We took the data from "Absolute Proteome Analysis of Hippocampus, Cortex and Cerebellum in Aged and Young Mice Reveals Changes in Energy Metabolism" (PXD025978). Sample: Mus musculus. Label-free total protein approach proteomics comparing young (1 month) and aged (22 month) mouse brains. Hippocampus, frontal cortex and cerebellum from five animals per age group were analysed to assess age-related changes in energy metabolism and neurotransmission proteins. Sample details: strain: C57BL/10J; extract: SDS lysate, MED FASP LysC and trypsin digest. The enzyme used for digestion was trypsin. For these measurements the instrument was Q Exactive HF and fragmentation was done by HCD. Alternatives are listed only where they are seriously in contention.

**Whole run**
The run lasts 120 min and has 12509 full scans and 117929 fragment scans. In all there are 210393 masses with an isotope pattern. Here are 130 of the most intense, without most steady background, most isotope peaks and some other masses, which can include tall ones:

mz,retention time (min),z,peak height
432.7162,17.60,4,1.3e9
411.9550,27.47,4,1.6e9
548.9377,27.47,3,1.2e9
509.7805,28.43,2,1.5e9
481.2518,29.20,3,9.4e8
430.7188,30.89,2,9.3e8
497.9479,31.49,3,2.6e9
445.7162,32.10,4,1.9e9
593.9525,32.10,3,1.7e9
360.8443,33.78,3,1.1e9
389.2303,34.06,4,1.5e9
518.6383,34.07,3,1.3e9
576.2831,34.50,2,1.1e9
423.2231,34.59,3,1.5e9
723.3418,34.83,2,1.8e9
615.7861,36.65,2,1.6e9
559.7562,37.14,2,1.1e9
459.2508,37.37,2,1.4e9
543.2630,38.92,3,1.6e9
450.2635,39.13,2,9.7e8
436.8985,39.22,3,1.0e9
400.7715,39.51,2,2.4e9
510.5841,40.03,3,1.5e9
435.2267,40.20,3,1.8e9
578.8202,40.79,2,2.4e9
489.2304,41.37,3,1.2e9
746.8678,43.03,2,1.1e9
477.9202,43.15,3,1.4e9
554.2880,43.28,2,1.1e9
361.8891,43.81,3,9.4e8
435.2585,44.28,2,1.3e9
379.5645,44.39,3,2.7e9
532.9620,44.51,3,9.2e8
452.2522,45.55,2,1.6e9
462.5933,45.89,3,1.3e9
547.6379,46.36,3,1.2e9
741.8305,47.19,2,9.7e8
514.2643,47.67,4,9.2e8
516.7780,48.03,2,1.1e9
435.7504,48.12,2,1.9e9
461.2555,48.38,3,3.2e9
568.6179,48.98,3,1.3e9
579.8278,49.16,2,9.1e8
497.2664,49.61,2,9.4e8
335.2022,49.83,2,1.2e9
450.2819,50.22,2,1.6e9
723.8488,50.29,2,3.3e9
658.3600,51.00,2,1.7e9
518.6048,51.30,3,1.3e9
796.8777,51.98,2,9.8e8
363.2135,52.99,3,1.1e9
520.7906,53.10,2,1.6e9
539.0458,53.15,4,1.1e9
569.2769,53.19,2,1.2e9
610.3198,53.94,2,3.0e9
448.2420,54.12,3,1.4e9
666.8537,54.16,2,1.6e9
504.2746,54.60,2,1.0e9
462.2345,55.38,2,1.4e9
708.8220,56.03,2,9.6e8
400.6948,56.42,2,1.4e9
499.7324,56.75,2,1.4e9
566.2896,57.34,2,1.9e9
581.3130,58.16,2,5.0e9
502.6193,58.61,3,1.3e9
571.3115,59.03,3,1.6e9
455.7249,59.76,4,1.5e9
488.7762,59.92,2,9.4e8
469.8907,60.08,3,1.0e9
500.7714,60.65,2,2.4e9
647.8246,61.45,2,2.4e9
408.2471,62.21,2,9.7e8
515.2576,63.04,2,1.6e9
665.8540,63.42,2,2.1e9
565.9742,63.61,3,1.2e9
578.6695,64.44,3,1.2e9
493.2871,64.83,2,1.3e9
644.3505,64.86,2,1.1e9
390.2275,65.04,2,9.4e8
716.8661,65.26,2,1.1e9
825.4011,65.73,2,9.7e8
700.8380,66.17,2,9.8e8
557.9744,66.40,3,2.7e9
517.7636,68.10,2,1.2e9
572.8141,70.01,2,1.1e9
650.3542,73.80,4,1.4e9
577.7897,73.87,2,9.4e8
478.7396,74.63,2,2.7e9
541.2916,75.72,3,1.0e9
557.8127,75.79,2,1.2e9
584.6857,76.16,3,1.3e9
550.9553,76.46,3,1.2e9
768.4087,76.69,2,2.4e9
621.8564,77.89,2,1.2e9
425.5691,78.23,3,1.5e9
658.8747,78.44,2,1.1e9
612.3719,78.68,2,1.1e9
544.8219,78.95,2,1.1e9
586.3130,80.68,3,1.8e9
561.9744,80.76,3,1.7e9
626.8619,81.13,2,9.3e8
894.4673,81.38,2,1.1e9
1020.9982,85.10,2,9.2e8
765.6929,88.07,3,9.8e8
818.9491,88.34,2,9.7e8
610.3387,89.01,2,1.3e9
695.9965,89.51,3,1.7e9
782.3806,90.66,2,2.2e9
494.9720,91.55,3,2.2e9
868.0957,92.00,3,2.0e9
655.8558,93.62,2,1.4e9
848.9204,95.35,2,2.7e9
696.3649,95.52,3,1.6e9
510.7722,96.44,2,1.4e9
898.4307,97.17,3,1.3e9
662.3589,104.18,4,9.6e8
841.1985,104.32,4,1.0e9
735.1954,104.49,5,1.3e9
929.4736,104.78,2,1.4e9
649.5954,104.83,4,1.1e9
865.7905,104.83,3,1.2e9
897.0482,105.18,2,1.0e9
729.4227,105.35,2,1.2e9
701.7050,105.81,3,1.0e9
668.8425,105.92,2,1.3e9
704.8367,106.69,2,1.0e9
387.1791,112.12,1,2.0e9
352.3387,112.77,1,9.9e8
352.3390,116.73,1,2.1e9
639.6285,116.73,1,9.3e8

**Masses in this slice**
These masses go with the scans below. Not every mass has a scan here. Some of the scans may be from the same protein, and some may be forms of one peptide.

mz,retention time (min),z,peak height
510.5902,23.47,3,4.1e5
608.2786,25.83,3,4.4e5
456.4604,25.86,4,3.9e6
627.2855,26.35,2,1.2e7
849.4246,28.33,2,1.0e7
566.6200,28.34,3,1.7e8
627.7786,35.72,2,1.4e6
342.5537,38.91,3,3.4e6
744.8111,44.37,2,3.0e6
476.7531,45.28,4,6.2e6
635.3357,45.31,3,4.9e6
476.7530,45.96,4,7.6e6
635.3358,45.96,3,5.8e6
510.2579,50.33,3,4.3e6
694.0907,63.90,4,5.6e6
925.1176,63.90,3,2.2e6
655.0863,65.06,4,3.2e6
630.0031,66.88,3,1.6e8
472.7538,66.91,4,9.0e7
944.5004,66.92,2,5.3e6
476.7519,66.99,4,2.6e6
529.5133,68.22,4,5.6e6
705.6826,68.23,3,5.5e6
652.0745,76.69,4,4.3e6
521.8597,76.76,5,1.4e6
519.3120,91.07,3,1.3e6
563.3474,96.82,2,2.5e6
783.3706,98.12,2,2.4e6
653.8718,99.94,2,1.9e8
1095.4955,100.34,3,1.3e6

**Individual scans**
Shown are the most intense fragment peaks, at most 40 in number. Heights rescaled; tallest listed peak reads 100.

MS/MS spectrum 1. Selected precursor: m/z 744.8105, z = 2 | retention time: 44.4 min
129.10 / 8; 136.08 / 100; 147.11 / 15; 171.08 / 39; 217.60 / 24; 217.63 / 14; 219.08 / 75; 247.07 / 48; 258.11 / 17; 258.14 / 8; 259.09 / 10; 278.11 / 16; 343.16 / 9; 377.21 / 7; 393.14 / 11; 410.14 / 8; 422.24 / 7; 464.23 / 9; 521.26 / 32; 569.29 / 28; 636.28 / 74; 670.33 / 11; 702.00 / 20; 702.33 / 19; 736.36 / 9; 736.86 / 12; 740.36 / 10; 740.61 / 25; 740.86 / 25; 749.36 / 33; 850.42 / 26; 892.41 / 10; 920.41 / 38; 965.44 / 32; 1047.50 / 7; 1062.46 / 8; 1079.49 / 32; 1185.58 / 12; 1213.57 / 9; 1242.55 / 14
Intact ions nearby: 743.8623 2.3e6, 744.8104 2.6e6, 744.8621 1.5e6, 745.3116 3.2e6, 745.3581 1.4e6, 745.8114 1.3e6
Candidate sequences:
#1 DMYNDTLN(deam)GSTEK (confidence 0.99)
Protein: KH domain-containing RNA-binding protein QKI (Qki, Q9QYS9)
Peak labels:
129.10	y1-H2O
136.08	imm Y
147.11	y1
219.08	a2
247.07	b2
258.14	y2-H2O
278.11	internal-YN
377.21	y3
393.14	internal-YND
410.14	b3
464.23	y4
521.26	y5
636.28	y6
749.36	y7
850.42	y8
965.44	y9
1062.46	y10-NH3
1079.49	y10
1242.55	y11

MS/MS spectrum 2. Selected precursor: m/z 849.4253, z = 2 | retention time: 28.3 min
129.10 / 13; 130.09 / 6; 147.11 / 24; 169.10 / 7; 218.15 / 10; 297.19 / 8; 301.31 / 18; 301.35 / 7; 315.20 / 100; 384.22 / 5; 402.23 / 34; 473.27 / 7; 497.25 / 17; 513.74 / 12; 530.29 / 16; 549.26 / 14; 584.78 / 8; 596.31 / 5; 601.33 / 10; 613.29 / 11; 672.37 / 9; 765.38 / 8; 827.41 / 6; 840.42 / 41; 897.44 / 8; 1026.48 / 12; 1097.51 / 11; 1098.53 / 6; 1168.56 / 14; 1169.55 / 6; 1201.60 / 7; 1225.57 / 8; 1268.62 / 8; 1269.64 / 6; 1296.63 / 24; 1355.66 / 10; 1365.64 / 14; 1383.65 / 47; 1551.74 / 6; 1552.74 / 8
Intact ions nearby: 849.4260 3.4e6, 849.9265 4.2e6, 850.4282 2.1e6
Candidate sequences:
#1 APRGDVTAEEAAGASPAK (confidence 0.99)
Protein: MARCKS-related protein (Marcksl1, P28667)
Peak labels:
129.10	y1-H2O
130.09	y1-NH3
147.11	y1
169.10	b2
218.15	y2
297.19	y3-H2O
315.20	y3
384.22	y4-H2O
402.23	y4
473.27	y5
497.25	b5
513.74	b10(2+)
530.29	y6
549.26	b11(2+)
584.78	b12(2+)
596.31	b6
601.33	y7
613.29	b13(2+)
672.37	y8
765.38	y16(2+)
840.42	p-H2O(2+)
897.44	b9
1026.48	b10
1097.51	b11
1168.56	b12
1201.60	y13
1225.57	b13
1268.62	a14
1296.63	b14
1355.66	a15
1365.64	b15-H2O
1383.65	b15
1551.74	b17
1552.74	b17+i

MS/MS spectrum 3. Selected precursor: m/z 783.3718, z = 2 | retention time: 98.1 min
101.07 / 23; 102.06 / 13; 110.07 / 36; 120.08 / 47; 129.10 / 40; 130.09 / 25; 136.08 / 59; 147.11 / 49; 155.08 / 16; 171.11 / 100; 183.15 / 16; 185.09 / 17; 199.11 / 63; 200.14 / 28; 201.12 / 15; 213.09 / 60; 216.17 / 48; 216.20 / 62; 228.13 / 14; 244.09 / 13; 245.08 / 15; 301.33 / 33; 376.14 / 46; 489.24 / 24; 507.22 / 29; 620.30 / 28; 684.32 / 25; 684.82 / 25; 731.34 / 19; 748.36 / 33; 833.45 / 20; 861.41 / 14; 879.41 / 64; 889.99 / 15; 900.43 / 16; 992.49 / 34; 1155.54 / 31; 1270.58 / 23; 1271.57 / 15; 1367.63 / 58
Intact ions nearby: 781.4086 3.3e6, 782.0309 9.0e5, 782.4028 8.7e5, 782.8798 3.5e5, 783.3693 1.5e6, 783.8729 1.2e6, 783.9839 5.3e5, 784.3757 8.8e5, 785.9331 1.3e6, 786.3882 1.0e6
Candidate sequences:
#1 PTPDYLMQLMNDK (confidence 0.99)
Protein: KH domain-containing RNA-binding protein QKI (Qki, Q9QYS9)
Peak labels:
101.07	imm Q
129.10	y1-H2O
130.09	y1-NH3
136.08	imm Y
147.11	y1
171.11	a2
185.09	internal-PD-CO
199.11	b2
213.09	internal-PD
489.24	internal-PDYL
507.22	y4
620.30	y5
684.32	y11(2+)
731.34	y6-NH3
748.36	y6
879.41	y7
992.49	y8
1155.54	y9
1270.58	y10
1367.63	y11

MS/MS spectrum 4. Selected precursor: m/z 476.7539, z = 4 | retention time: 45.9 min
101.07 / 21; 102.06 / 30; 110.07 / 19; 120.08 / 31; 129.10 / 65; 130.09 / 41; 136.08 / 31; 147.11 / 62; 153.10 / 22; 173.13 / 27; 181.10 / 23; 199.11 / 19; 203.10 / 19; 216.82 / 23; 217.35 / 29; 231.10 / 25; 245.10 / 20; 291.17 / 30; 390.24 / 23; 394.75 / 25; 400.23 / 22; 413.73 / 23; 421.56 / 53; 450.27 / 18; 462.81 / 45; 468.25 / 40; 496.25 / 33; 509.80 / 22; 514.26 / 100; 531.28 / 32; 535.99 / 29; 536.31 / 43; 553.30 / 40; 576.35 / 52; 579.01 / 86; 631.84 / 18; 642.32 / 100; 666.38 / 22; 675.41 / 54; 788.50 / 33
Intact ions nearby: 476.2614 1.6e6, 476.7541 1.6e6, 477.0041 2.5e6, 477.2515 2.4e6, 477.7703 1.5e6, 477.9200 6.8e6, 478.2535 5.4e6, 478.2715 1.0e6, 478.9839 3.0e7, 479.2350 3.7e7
Candidate sequences:
#1 ERLDQPM(ox)TEIVSRVSK (confidence 0.90)
Protein: Ubiquitin-like modifier-activating enzyme 1 (Uba1, Q02053)
Peak labels:
101.07	imm Q
102.06	a1
129.10	y1-H2O
130.09	y1-NH3
147.11	y1
203.10	internal-TE-CO
231.10	internal-TE
245.10	internal-PM(ox)
394.75	y7(2+)
421.56	y11(3+)
450.27	y8-H2O(2+)
496.25	b4-H2O
509.80	y9(2+)
514.26	b4
576.35	y5
631.84	y11(2+)
642.32	b5
675.41	y6
788.50	y7

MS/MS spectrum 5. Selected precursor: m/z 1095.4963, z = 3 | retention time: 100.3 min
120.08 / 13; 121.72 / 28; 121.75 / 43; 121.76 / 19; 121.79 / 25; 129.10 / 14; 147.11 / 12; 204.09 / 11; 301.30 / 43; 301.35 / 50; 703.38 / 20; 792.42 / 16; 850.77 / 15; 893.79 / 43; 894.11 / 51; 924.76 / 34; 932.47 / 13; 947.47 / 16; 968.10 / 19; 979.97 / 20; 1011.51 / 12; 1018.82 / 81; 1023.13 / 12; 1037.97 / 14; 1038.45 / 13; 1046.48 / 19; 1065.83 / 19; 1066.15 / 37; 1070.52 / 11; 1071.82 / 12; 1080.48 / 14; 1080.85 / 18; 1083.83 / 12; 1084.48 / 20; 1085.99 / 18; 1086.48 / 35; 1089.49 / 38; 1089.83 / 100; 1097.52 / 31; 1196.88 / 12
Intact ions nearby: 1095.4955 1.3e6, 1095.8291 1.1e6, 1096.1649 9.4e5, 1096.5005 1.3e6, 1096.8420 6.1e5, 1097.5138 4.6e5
Candidate sequences: no peptide assigned

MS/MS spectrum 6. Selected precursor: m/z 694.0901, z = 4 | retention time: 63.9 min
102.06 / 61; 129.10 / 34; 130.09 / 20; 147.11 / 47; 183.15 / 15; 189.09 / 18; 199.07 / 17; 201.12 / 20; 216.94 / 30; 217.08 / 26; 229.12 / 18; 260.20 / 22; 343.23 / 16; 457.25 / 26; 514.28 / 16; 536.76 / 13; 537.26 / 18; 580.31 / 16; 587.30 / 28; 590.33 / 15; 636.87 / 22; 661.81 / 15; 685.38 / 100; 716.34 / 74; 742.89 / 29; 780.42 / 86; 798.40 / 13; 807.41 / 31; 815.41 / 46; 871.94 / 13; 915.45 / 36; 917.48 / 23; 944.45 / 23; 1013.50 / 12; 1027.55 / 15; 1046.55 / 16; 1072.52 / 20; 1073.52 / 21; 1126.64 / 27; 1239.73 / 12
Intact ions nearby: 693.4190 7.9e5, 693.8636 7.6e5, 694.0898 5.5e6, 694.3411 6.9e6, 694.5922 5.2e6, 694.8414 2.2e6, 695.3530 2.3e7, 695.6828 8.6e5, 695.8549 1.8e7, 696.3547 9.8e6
Candidate sequences:
#1 KTEEVEVESEEDPILEHPPENPVK (confidence 0.99)
Protein: Protein IMPACT (Impact, O55091)
Peak labels:
102.06	imm E
129.10	y1-H2O
130.09	y1-NH3
147.11	y1
189.09	internal-ES-CO
199.07	internal-ES-H2O
201.12	internal-EV-CO
217.08	internal-ES
229.12	internal-EV
343.23	y3
457.25	y12(3+)
537.26	internal-PENPV
580.31	y10(2+)
587.30	b5
590.33	internal-PILEH
685.38	y12(2+)
716.34	b6
742.89	y13(2+)
780.42	y7
807.41	y14(2+)
815.41	b7
871.94	y15(2+)
915.45	y16(2+)
917.48	y8
944.45	b8

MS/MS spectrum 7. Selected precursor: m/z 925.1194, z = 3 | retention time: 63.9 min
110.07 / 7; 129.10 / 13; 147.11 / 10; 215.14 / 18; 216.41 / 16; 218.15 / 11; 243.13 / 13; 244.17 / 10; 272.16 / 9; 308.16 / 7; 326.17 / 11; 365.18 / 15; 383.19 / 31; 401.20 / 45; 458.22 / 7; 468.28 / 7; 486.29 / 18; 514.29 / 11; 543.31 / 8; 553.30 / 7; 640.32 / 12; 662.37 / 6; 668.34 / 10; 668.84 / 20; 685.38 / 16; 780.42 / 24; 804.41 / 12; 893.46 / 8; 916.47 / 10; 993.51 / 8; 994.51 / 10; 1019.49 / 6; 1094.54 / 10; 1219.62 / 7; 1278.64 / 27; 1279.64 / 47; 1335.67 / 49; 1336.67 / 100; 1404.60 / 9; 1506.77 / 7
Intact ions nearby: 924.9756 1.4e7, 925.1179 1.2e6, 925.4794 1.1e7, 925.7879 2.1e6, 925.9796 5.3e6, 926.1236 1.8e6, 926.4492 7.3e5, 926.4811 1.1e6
Candidate sequences: unassigned
Several fragments fit a peptide of similar m/z: EITGIGPSTTTETETIAK, 2+, precursor 924.98. Ions: y1 147.11, y2 218.15, b2 243.13, b4 401.20, b5 514.29, y6 662.37, y9 993.51, y12 1278.64, y13 1335.67

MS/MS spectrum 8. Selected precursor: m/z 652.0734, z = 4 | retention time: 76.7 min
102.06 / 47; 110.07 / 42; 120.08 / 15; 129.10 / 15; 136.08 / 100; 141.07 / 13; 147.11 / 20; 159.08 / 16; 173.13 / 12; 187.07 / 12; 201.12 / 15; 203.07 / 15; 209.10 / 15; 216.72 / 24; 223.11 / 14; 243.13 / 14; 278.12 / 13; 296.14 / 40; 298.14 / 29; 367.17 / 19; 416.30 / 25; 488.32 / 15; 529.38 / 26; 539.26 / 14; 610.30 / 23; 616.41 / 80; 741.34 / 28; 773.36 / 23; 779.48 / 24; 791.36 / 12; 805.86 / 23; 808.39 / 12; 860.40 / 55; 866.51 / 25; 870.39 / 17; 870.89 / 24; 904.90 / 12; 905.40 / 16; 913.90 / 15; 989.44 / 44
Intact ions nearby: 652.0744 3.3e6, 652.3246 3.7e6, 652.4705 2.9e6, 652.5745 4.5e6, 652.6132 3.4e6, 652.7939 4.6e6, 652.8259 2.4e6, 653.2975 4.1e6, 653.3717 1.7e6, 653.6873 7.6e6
Candidate sequences:
#1 SAHAGTYEVRFFDEESYSLLRK (confidence 0.99)
Protein: Translocon-associated protein subunit delta (Ssr4, Q62186)
Peak labels:
102.06	imm E
110.07	imm H
120.08	imm F
129.10	y1-H2O
136.08	imm Y
141.07	b2-H2O
147.11	y1
159.08	b2
173.13	internal-SL-CO
201.12	internal-SL
209.10	internal-AH
278.12	b3-H2O
296.14	b3
367.17	b4
416.30	y3
529.38	y4
610.30	b11(2+)
616.41	y5
741.34	b13(2+)
779.48	y6
805.86	b14(2+)
866.51	y7
870.39	b15(2+)
870.89	b15(2+)+i
904.90	b16-H2O(2+)
905.40	b16-NH3(2+)
913.90	b16(2+)

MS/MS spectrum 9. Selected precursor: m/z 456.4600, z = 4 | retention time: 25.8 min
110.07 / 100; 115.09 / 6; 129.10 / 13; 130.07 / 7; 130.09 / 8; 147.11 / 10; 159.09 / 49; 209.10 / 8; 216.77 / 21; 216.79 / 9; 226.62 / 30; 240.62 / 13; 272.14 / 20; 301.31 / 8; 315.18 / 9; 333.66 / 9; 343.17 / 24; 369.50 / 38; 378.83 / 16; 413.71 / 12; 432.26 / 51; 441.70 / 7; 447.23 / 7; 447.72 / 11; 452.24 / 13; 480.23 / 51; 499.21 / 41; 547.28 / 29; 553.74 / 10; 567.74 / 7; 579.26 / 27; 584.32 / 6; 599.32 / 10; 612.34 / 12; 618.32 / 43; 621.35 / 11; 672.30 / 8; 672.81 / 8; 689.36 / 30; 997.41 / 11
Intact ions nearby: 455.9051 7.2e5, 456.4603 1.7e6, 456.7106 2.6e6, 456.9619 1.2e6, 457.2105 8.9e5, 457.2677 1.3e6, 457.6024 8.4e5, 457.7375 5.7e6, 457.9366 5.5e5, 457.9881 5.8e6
Candidate sequences:
#1 RDAHWSEDHAADSRGL (confidence 0.99)
Protein: ADP-ribose pyrophosphatase, mitochondrial (Nudt9, Q8BVU5)
Peak labels:
110.07	imm H
159.09	imm W
209.10	internal-AH
240.62	b4(2+)
272.14	b2
315.18	a3
333.66	b5(2+)
343.17	b3
378.83	b9(3+)
413.71	y8(2+)
432.26	y4
441.70	b7(2+)
452.24	a4
480.23	b4
499.21	b8(2+)
547.28	y5
567.74	b9(2+)
579.26	y11(2+)
618.32	y6
672.30	y12(2+)
672.81	y12(2+)+i
689.36	y7
997.41	b8

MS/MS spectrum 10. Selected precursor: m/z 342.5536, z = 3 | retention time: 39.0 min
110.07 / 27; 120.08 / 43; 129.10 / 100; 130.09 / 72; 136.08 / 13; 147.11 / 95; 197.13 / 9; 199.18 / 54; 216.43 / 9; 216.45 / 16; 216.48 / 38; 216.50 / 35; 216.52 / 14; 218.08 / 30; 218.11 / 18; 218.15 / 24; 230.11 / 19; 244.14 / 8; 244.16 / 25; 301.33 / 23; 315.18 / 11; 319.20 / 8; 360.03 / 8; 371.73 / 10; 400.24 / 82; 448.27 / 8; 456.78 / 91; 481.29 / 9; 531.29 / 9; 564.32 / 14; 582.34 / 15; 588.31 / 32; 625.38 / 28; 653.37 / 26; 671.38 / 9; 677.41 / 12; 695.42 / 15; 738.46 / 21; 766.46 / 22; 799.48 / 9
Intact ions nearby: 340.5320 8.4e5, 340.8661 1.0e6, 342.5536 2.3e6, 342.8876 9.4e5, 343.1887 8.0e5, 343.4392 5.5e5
Candidate sequences:
#1 ILGPRGLTAK (confidence 0.99)
Protein: KH domain-containing RNA-binding protein QKI (Qki, Q9QYS9)
Peak labels:
129.10	y1-H2O
130.09	y1-NH3
147.11	y1
199.18	a2
218.15	y2
319.20	y3
371.73	y7(2+)
400.24	y8(2+)
448.27	y9-NH3(2+)
456.78	y9(2+)
799.48	y8

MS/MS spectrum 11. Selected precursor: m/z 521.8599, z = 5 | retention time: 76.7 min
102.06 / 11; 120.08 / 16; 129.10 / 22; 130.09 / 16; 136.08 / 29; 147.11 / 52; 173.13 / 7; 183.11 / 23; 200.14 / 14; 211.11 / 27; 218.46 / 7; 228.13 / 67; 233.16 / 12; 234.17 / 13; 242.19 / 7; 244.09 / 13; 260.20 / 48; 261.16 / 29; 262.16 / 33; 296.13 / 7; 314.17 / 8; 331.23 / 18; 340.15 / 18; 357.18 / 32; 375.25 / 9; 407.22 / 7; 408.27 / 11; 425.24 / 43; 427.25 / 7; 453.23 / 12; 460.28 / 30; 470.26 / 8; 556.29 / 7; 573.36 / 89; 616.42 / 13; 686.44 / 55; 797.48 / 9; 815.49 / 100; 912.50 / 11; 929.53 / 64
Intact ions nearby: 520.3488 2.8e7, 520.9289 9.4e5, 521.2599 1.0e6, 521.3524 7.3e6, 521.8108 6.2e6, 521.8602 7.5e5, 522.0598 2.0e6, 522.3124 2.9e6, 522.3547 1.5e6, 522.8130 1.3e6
The same neutral mass as scan 8, in a different charge state and at about the same time. Recurring here: scan 8's b3, y1 and y5.
Candidate sequences:
#1 SAHAGTYEVRFFDEESYSLLRK (confidence 0.60)
#2 LNELM(ox)SQIRMQNHFGAVKSEEK (confidence 0.15)
#3 other (confidence 0.25)
More than one peptide fits the precursor and some of the fragments.
Protein: Translocon-associated protein subunit delta (Ssr4, Q62186), if the peptide is right
Peak labels (best match):
102.06	imm E
120.08	imm F
129.10	y1-H2O
130.09	y1-NH3
136.08	imm Y
147.11	y1
200.14	y3-NH3(2+)
296.13	b3
425.24	y7-NH3(2+)
616.42	y5

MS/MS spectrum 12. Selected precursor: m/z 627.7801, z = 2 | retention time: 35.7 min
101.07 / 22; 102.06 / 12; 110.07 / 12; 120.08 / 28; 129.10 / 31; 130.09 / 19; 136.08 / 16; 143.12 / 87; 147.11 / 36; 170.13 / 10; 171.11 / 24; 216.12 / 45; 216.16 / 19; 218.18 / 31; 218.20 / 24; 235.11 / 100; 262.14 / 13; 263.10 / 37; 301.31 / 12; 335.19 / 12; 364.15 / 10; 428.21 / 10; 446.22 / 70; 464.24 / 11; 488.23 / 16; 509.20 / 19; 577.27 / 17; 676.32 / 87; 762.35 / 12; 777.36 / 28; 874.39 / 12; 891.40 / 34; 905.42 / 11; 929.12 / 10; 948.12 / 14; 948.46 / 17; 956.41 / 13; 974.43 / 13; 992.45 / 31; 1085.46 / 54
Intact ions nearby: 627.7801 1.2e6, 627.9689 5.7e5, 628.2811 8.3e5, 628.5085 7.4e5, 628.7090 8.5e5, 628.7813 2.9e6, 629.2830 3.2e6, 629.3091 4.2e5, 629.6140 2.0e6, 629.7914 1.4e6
Candidate sequences:
#1 N(deam)FTNTPDESTK (confidence 0.98)
Protein: Protein IMPACT (Impact, O55091)
Peak labels:
102.06	imm E
120.08	imm F
129.10	y1-H2O
130.09	y1-NH3
147.11	y1
235.11	a2
263.10	b2
335.19	y3
364.15	b3
446.22	y4-H2O
464.24	y4
676.32	y6
777.36	y7
874.39	y8-NH3
891.40	y8
992.45	y9

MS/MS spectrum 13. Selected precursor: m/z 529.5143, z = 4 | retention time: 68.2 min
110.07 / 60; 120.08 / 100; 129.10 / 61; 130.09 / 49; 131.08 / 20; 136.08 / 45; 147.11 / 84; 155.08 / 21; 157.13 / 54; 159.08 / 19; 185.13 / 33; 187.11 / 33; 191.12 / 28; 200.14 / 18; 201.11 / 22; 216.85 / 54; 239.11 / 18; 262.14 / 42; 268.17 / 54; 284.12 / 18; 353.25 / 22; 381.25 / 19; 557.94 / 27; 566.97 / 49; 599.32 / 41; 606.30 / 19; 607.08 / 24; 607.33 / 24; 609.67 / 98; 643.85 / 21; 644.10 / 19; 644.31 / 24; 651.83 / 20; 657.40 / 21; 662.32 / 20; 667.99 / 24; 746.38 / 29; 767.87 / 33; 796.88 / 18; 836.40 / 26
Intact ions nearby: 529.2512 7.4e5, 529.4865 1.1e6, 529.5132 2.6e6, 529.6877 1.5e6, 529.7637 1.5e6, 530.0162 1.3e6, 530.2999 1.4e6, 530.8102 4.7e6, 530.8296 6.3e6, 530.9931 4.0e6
Candidate sequences:
#1 IASATHNIYAYRIFCEDK (confidence 0.90)
Protein: Protein IMPACT (Impact, O55091)
Peak labels:
110.07	imm H
120.08	imm F
129.10	y1-H2O
130.09	y1-NH3
131.08	internal-AS-CO
136.08	imm Y
147.11	y1
157.13	a2
159.08	internal-AS
185.13	b2
239.11	internal-TH
262.14	y2
557.94	y13(3+)
644.31	y16(3+)
667.99	y17(3+)
767.87	y12(2+)
836.40	y13(2+)

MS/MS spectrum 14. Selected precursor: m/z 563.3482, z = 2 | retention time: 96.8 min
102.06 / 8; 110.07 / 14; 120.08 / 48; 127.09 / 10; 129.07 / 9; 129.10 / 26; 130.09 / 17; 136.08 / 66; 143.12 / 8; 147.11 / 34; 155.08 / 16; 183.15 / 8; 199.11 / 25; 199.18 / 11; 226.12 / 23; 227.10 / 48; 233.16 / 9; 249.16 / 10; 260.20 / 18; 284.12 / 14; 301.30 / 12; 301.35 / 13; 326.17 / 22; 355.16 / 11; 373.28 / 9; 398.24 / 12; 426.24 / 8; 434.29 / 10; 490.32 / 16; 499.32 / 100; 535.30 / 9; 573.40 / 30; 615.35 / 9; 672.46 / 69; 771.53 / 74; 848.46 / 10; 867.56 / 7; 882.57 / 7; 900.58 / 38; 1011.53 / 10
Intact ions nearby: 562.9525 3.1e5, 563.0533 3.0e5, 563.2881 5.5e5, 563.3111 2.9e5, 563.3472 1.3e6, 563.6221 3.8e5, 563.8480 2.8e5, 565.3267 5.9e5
Candidate sequences:
#1 AGPEVVSLLLK (confidence 0.99)
Protein: Ankyrin repeat domain-containing protein 34B (Ankrd34b, Q3UUF8)
Peak labels:
102.06	imm E
127.09	internal-GP-CO
129.07	b2
129.10	y1-H2O
130.09	y1-NH3
147.11	y1
155.08	internal-GP
199.11	internal-PE-CO
226.12	b3
227.10	internal-PE
260.20	y2
284.12	internal-GPE
326.17	internal-PEV
355.16	b4
373.28	y3
490.32	y9-H2O(2+)
499.32	y9(2+)
573.40	y5
672.46	y6
771.53	y7
882.57	y8-H2O
900.58	y8

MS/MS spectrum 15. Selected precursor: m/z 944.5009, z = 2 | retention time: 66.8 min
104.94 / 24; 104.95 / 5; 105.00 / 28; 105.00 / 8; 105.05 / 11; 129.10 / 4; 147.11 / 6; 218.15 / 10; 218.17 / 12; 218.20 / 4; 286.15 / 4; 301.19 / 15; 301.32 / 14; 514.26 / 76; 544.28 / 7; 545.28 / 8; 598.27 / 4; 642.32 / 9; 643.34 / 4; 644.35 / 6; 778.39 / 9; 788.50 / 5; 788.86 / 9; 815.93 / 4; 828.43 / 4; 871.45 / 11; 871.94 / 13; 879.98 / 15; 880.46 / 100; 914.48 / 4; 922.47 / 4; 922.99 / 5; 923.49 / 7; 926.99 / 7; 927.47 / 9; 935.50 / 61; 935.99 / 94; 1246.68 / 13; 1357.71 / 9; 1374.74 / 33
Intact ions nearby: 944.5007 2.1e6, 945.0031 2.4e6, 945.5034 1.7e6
Against scan 4, the neutral mass is about 16.00 Da lighter. Shared peaks include that scan's b4, b5, y1 and y7.
Candidate sequences:
#1 ERLDQPMTEIVSRVSK (confidence 0.90)
Protein: Ubiquitin-like modifier-activating enzyme 1 (Uba1, Q02053)
Peak labels:
129.10	y1-H2O
147.11	y1
286.15	b2
514.26	b4
642.32	b5
778.39	b13(2+)
788.50	y7
871.45	b15(2+)
879.98	y15(2+)
935.50	p-H2O(2+)
935.99	p-NH3(2+)
1246.68	y11
1357.71	y12-NH3
1374.74	y12

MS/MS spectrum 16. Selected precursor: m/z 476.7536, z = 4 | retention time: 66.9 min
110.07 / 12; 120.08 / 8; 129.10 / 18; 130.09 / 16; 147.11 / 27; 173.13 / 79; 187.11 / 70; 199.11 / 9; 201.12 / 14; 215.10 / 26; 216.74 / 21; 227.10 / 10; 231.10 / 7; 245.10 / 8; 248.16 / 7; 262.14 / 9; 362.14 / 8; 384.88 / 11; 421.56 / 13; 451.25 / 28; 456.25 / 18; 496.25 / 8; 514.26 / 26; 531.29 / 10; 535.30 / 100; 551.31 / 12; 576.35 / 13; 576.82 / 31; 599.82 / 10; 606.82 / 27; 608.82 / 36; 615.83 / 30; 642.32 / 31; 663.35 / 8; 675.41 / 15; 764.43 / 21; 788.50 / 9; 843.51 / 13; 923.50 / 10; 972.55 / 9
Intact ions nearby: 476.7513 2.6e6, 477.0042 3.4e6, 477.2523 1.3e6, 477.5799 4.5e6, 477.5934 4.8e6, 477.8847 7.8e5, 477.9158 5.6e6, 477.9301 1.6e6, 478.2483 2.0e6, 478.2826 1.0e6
The same precursor as scan 4, but 21 min later. The peaks in common include scan 4's b4, b5, y1, y5, y6, y7 and y11(3+).
Candidate sequences:
#1 ERLDQPM(ox)TEIVSRVSK (confidence 0.90)
Protein: Ubiquitin-like modifier-activating enzyme 1 (Uba1, Q02053)
Peak labels:
129.10	y1-H2O
130.09	y1-NH3
147.11	y1
421.56	y11(3+)
496.25	b4-H2O
514.26	b4
576.35	y5
642.32	b5
675.41	y6
788.50	y7

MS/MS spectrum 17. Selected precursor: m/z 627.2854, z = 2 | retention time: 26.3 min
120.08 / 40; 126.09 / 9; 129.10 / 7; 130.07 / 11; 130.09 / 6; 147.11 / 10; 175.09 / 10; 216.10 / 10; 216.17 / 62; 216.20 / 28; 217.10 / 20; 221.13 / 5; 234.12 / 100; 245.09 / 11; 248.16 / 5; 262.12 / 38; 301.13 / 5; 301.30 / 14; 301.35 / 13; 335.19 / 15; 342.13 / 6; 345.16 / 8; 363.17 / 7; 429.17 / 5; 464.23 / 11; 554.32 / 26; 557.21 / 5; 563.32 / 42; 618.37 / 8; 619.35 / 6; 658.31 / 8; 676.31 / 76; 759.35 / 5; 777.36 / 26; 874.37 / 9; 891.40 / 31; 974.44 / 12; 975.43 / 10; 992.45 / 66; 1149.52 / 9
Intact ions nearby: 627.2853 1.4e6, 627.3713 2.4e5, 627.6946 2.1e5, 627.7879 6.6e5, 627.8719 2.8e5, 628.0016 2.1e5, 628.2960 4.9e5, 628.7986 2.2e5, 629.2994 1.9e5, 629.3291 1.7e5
Compared with scan 12, this peptide measures about 0.99 Da lighter. Recurring here: that scan's y1, y3, y4, y6, y7, y8 and y9. Shifted by that mass: that scan's b2 to 262.12, b3 to 363.17.
Candidate sequences:
#1 NFTNTPDESTK (confidence 0.99)
Protein: Protein IMPACT (Impact, O55091)
Peak labels:
120.08	imm F
129.10	y1-H2O
130.09	y1-NH3
147.11	y1
216.10	internal-TN
234.12	a2
245.09	b2-NH3
248.16	y2
262.12	b2
335.19	y3
342.13	internal-PDE
345.16	b3-H2O
363.17	b3
464.23	y4
658.31	y6-H2O
676.31	y6
759.35	y7-H2O
777.36	y7
874.37	y8-NH3
891.40	y8
974.44	y9-H2O
975.43	y9-NH3
992.45	y9

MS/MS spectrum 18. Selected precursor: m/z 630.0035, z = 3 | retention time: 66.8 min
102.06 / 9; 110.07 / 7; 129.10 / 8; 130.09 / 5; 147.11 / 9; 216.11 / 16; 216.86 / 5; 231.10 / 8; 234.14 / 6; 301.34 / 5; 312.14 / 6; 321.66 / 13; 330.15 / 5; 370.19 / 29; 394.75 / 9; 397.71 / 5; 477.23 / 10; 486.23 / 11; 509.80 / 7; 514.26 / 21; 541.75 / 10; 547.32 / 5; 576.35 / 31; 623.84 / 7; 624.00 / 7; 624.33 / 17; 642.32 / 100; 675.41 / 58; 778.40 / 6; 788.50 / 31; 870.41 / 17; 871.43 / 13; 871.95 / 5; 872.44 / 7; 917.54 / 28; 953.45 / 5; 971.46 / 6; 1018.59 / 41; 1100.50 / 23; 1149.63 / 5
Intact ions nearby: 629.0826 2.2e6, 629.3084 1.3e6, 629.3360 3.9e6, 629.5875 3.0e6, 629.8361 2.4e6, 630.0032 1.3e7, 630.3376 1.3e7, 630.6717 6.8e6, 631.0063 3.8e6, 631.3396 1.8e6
Same neutral mass as scan 15, in a different charge state and at about the same time. Recurring here: scan 15's b4, b5, b13(2+), y1 and y7.
Candidate sequences:
#1 ERLDQPMTEIVSRVSK (confidence 0.99)
Protein: Ubiquitin-like modifier-activating enzyme 1 (Uba1, Q02053)
Peak labels:
102.06	a1
129.10	y1-H2O
130.09	y1-NH3
147.11	y1
231.10	internal-TE
234.14	y2
312.14	internal-PMT-H2O
321.66	b5(2+)
330.15	internal-PMT
370.19	b6(2+)
394.75	y7(2+)
477.23	b8-H2O(2+)
486.23	b8(2+)
509.80	y9(2+)
514.26	b4
541.75	b9-H2O(2+)
576.35	y5
623.84	y11(2+)
624.00	p-H2O(3+)
624.33	p-NH3(3+)
642.32	b5
675.41	y6
778.40	b13(2+)
788.50	y7
870.41	b7
917.54	y8
953.45	b8-H2O
971.46	b8
1018.59	y9
1100.50	b9
1149.63	y10

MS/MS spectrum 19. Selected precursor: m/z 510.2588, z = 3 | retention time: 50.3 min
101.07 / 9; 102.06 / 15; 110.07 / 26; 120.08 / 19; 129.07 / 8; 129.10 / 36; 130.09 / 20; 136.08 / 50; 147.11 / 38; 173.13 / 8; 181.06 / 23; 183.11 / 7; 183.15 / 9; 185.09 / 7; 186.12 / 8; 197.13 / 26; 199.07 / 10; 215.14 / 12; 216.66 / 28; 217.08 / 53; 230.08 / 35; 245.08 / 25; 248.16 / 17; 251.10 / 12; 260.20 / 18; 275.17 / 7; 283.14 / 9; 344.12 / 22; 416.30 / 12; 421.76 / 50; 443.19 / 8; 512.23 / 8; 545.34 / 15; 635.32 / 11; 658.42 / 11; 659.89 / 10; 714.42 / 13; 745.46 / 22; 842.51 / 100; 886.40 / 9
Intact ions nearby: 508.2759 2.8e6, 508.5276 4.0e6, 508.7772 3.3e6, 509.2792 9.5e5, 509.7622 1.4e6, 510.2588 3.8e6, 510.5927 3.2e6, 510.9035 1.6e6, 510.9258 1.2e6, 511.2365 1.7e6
Candidate sequences:
#1 DENDNVPSIEIRK (confidence 0.99)
Protein: Protocadherin 7 (Pcdh7, A0A0A6YY83)
Peak labels:
102.06	imm E
129.10	y1-H2O
130.09	y1-NH3
147.11	y1
185.09	internal-PS
197.13	internal-VP
217.08	a2
230.08	internal-ND
245.08	b2
344.12	internal-NDN
416.30	y3
421.76	y7(2+)
443.19	internal-NDNV
545.34	y4
658.42	y5
745.46	y6
842.51	y7

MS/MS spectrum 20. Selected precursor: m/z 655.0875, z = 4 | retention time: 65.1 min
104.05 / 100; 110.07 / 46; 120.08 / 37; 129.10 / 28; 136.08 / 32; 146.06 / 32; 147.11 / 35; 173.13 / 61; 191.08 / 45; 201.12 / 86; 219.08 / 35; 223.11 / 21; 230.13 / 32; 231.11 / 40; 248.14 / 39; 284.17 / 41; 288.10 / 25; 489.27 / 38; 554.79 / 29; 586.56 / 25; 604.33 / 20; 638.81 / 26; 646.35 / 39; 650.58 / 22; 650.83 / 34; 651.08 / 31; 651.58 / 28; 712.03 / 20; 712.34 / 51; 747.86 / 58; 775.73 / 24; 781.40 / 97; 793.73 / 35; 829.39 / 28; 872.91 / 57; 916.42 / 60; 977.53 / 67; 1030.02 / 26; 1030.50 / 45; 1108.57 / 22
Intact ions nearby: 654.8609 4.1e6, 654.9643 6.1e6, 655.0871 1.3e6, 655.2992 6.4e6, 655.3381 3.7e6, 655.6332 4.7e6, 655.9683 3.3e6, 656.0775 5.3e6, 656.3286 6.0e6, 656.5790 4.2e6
Candidate sequences:
#1 QFPVTRGQDVGRYQVSWSLEHK (confidence 0.60)
#2 other (confidence 0.40)
Protein: Translocon-associated protein subunit delta (Ssr4, Q62186), if the peptide is right
Peak labels:
110.07	imm H
120.08	imm F
129.10	y1-H2O
136.08	imm Y
147.11	y1
248.14	a2
284.17	y2
638.81	y10(2+)
650.58	p-H2O(4+)
650.83	p-NH3(4+)
651.08	p-NH3(4+)+i
781.40	y20(3+)

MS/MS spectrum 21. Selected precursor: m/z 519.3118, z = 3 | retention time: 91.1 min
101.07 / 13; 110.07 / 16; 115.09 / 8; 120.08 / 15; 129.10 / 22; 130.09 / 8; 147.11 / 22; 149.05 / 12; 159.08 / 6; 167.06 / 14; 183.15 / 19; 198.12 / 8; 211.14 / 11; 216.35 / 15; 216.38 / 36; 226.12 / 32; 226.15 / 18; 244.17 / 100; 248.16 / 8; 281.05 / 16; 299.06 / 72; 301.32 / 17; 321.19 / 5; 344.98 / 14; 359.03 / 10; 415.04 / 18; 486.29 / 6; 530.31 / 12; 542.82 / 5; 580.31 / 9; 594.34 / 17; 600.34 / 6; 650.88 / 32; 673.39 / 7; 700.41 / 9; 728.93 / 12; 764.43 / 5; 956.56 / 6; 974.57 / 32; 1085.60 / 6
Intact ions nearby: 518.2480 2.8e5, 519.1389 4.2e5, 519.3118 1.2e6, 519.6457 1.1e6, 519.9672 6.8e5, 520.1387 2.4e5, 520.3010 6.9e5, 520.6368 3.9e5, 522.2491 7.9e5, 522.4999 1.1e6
Candidate sequences:
#1 LPQPLAIHTLLDPK (confidence 0.90)
Protein: tRNA (cytidine(32)/guanosine(34)-2'-O)-methyltransferase (Ftsj1, Q8CBC7)
Peak labels:
101.07	imm Q
110.07	imm H
129.10	y1-H2O
130.09	y1-NH3
147.11	y1
183.15	a2
211.14	b2
226.15	y2-H2O
244.17	y2
321.19	b3-H2O
486.29	b9(2+)
673.39	y12(2+)

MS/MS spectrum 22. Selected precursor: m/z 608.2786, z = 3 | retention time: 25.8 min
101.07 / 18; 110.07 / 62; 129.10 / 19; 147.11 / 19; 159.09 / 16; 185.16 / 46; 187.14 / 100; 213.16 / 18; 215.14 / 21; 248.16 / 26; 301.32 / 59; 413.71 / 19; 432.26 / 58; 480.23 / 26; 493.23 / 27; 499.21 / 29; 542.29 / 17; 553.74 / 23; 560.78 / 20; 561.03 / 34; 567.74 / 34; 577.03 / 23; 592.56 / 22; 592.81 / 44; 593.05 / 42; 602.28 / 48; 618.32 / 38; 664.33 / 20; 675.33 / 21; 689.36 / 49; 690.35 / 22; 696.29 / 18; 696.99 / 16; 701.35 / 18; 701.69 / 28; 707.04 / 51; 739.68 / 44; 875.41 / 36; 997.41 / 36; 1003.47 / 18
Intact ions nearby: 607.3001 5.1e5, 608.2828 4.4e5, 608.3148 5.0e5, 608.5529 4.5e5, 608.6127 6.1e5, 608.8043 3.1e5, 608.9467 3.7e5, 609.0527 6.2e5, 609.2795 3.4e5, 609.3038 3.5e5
Same neutral mass as scan 9, at another charge and at about the same time. Recurring here: scan 9's b4, b8, b8(2+), b9(2+), y4, y6, y7 and y8(2+).
Candidate sequences:
#1 RDAHWSEDHAADSRGL (confidence 0.90)
Protein: ADP-ribose pyrophosphatase, mitochondrial (Nudt9, Q8BVU5)
Peak labels:
110.07	imm H
159.09	imm W
413.71	y8(2+)
432.26	y4
480.23	b4
499.21	b8(2+)
567.74	b9(2+)
602.28	p-H2O(3+)
618.32	y6
689.36	y7
696.29	b12(2+)
997.41	b8

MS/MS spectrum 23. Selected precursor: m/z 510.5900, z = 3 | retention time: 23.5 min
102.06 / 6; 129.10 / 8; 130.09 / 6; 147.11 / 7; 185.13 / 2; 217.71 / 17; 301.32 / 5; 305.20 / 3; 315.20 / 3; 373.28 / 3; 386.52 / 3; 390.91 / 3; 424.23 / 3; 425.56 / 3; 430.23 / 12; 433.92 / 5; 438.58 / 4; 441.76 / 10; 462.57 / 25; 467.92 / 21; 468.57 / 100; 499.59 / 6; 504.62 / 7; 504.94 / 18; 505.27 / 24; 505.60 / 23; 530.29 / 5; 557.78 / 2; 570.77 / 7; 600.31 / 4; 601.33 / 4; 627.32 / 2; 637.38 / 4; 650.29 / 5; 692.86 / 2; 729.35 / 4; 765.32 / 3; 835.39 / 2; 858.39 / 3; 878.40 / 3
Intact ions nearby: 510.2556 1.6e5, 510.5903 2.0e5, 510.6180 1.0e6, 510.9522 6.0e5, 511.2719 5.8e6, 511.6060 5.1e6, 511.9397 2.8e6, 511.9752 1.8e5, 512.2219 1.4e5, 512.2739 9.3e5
Against scan 2, this peptide measures about 168.09 Da lighter. Shared peaks include scan 2's y1, y3, y6 and y7. Shifted by that mass: that scan's b9 to 729.35 (b7 here), b10 to 858.39 (b8 here).
Candidate sequences:
#1 RGDVTAEEAAGASPAK (confidence 0.90)
Protein: MARCKS-related protein (Marcksl1, P28667)
Peak labels:
102.06	imm E
129.10	y1-H2O
130.09	y1-NH3
147.11	y1
315.20	y3
530.29	y6
600.31	b6
601.33	y7
729.35	b7
858.39	b8

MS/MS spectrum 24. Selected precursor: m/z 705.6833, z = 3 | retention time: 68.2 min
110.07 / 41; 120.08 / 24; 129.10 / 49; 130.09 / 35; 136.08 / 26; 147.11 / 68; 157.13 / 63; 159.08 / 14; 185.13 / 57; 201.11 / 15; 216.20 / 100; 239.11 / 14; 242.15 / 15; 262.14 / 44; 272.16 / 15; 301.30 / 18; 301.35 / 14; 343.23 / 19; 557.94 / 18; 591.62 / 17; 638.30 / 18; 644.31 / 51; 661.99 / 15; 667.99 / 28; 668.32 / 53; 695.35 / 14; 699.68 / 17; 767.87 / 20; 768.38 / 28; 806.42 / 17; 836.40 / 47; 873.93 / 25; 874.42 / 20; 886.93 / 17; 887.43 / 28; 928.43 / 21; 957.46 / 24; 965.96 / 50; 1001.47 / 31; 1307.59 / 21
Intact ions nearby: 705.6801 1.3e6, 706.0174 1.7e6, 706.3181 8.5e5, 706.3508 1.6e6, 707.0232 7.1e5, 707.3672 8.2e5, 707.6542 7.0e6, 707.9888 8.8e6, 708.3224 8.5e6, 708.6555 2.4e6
Same neutral mass as scan 13, in a different charge state and at about the same time. Shared peaks include scan 13's b2, y1, y2, y12(2+), y13(2+), y16(3+) and y17(3+).
Candidate sequences:
#1 IASATHNIYAYRIFCEDK (confidence 0.99)
Protein: Protein IMPACT (Impact, O55091)
Peak labels:
110.07	imm H
120.08	imm F
129.10	y1-H2O
130.09	y1-NH3
136.08	imm Y
147.11	y1
157.13	a2
159.08	internal-AS
185.13	b2
239.11	internal-TH
262.14	y2
272.16	b3
644.31	y16(3+)
667.99	y17(3+)
668.32	y17(3+)+i
695.35	b7
699.68	p-H2O(3+)
767.87	y12(2+)
768.38	y12(2+)+i
836.40	y13(2+)
886.93	y14(2+)
887.43	y14(2+)+i
965.96	y16(2+)
1001.47	y17(2+)

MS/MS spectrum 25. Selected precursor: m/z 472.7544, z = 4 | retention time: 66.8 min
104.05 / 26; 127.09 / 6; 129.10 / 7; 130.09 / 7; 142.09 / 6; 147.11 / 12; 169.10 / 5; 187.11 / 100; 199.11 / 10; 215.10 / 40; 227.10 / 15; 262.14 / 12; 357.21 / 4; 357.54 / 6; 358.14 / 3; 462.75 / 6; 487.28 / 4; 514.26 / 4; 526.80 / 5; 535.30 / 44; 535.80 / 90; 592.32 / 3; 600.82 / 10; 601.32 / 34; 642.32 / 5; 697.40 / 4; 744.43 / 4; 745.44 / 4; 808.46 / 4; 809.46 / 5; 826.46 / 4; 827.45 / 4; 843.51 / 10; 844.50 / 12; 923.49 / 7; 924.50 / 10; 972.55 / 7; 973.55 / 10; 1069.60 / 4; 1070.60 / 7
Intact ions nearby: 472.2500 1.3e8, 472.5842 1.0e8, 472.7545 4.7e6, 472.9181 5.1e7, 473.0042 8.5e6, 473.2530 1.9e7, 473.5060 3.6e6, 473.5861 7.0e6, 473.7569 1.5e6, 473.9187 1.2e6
Same neutral mass as scan 18, in a different charge state and at about the same time. Shared peaks include scan 18's b4, b5 and y1.
Candidate sequences:
#1 ERLDQPMTEIVSRVSK (confidence 0.60)
#2 other (confidence 0.40)
Protein: Ubiquitin-like modifier-activating enzyme 1 (Uba1, Q02053), if the peptide is right
Peak labels:
104.05	imm M
129.10	y1-H2O
130.09	y1-NH3
147.11	y1
514.26	b4
642.32	b5
Likely also present: DVMPEVNRVLDK, 3+, precursor 472.25. Ions: b2 215.10, y2 262.14, y6 744.43, y7 843.51, y8 972.55, y9 1069.60

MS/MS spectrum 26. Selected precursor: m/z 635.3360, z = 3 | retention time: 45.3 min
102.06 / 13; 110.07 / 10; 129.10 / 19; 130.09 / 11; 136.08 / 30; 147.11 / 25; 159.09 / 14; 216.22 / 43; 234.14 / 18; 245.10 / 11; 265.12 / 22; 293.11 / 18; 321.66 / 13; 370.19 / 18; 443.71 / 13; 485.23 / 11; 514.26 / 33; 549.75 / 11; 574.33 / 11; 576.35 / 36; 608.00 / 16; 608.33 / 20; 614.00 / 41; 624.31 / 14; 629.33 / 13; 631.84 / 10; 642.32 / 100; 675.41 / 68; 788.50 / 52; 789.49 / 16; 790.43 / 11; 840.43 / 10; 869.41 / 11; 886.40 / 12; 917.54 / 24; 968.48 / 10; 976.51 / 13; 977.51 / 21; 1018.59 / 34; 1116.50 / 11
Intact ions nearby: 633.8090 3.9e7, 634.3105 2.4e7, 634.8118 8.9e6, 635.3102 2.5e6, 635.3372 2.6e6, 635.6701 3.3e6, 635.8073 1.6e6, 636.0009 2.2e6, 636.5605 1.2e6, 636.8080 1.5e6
Same neutral mass as scan 4, at another charge. Shared peaks include that scan's b4, b5, y1, y5, y6, y7 and y11(2+).
Candidate sequences:
#1 ERLDQPM(ox)TEIVSRVSK (confidence 0.99)
Protein: Ubiquitin-like modifier-activating enzyme 1 (Uba1, Q02053)
Peak labels:
102.06	a1
129.10	y1-H2O
130.09	y1-NH3
147.11	y1
234.14	y2
245.10	internal-PM(ox)
321.66	b5(2+)
370.19	b6(2+)
443.71	b7(2+)
485.23	b8-H2O(2+)
514.26	b4
549.75	b9-H2O(2+)
576.35	y5
614.00	p-CH4SO(3+)
624.31	b5-H2O
629.33	p-H2O(3+)
631.84	y11(2+)
642.32	b5
675.41	y6
788.50	y7
886.40	b7
917.54	y8
1018.59	y9
1116.50	b9

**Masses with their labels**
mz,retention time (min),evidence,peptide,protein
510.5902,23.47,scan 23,RGDVTAEEAAGASPAK,Marcksl1
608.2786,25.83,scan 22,RDAHWSEDHAADSRGL,Nudt9
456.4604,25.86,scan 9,RDAHWSEDHAADSRGL,Nudt9
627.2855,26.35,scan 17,NFTNTPDESTK,Impact
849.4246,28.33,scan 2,APRGDVTAEEAAGASPAK,Marcksl1
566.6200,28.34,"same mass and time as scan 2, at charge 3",APRGDVTAEEAAGASPAK,Marcksl1
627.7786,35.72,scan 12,N(deam)FTNTPDESTK,Impact
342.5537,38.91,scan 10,ILGPRGLTAK,Qki
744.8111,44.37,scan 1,DMYNDTLN(deam)GSTEK,Qki
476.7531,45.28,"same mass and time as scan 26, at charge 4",ERLDQPM(ox)TEIVSRVSK,Uba1
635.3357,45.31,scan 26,ERLDQPM(ox)TEIVSRVSK,Uba1
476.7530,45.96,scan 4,ERLDQPM(ox)TEIVSRVSK,Uba1
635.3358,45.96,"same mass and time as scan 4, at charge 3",ERLDQPM(ox)TEIVSRVSK,Uba1
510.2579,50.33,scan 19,DENDNVPSIEIRK,Pcdh7
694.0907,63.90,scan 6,KTEEVEVESEEDPILEHPPENPVK,Impact
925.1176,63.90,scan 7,unknown,-
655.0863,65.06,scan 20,QFPVTRGQDVGRYQVSWSLEHK (uncertain),"Ssr4, if the peptide is right"
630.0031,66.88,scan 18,ERLDQPMTEIVSRVSK,Uba1
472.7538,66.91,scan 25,ERLDQPMTEIVSRVSK (uncertain),"Uba1, if the peptide is right"
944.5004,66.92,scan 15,ERLDQPMTEIVSRVSK,Uba1
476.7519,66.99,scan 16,ERLDQPM(ox)TEIVSRVSK,Uba1
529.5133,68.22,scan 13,IASATHNIYAYRIFCEDK,Impact
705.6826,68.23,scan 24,IASATHNIYAYRIFCEDK,Impact
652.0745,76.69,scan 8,SAHAGTYEVRFFDEESYSLLRK,Ssr4
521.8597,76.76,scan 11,SAHAGTYEVRFFDEESYSLLRK (uncertain),"Ssr4, if the peptide is right"
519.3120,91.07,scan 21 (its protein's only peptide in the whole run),LPQPLAIHTLLDPK,Ftsj1 (rests on one peptide)
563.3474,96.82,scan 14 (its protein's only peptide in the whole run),AGPEVVSLLLK,Ankrd34b (rests on one peptide)
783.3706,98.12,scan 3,PTPDYLMQLMNDK,Qki
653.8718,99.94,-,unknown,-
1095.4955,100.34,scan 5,unknown,-

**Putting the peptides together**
- Scans 1, 3 and 10: 3 peptides of KH domain-containing RNA-binding protein QKI (Qki, Q9QYS9). These scans cover residues 13-25, 55-67 and 102-111 of its 341 residues.
- Scans 2 and 23: 2 peptides of MARCKS-related protein (Marcksl1, P28667). These scans cover residues 8-25 of its 200 residues.
- Scans 6, 12, 13, 17 and 24: 3 peptides of Protein IMPACT (Impact, O55091). These scans cover residues 129-152, 211-228 and 292-302 of its 318 residues.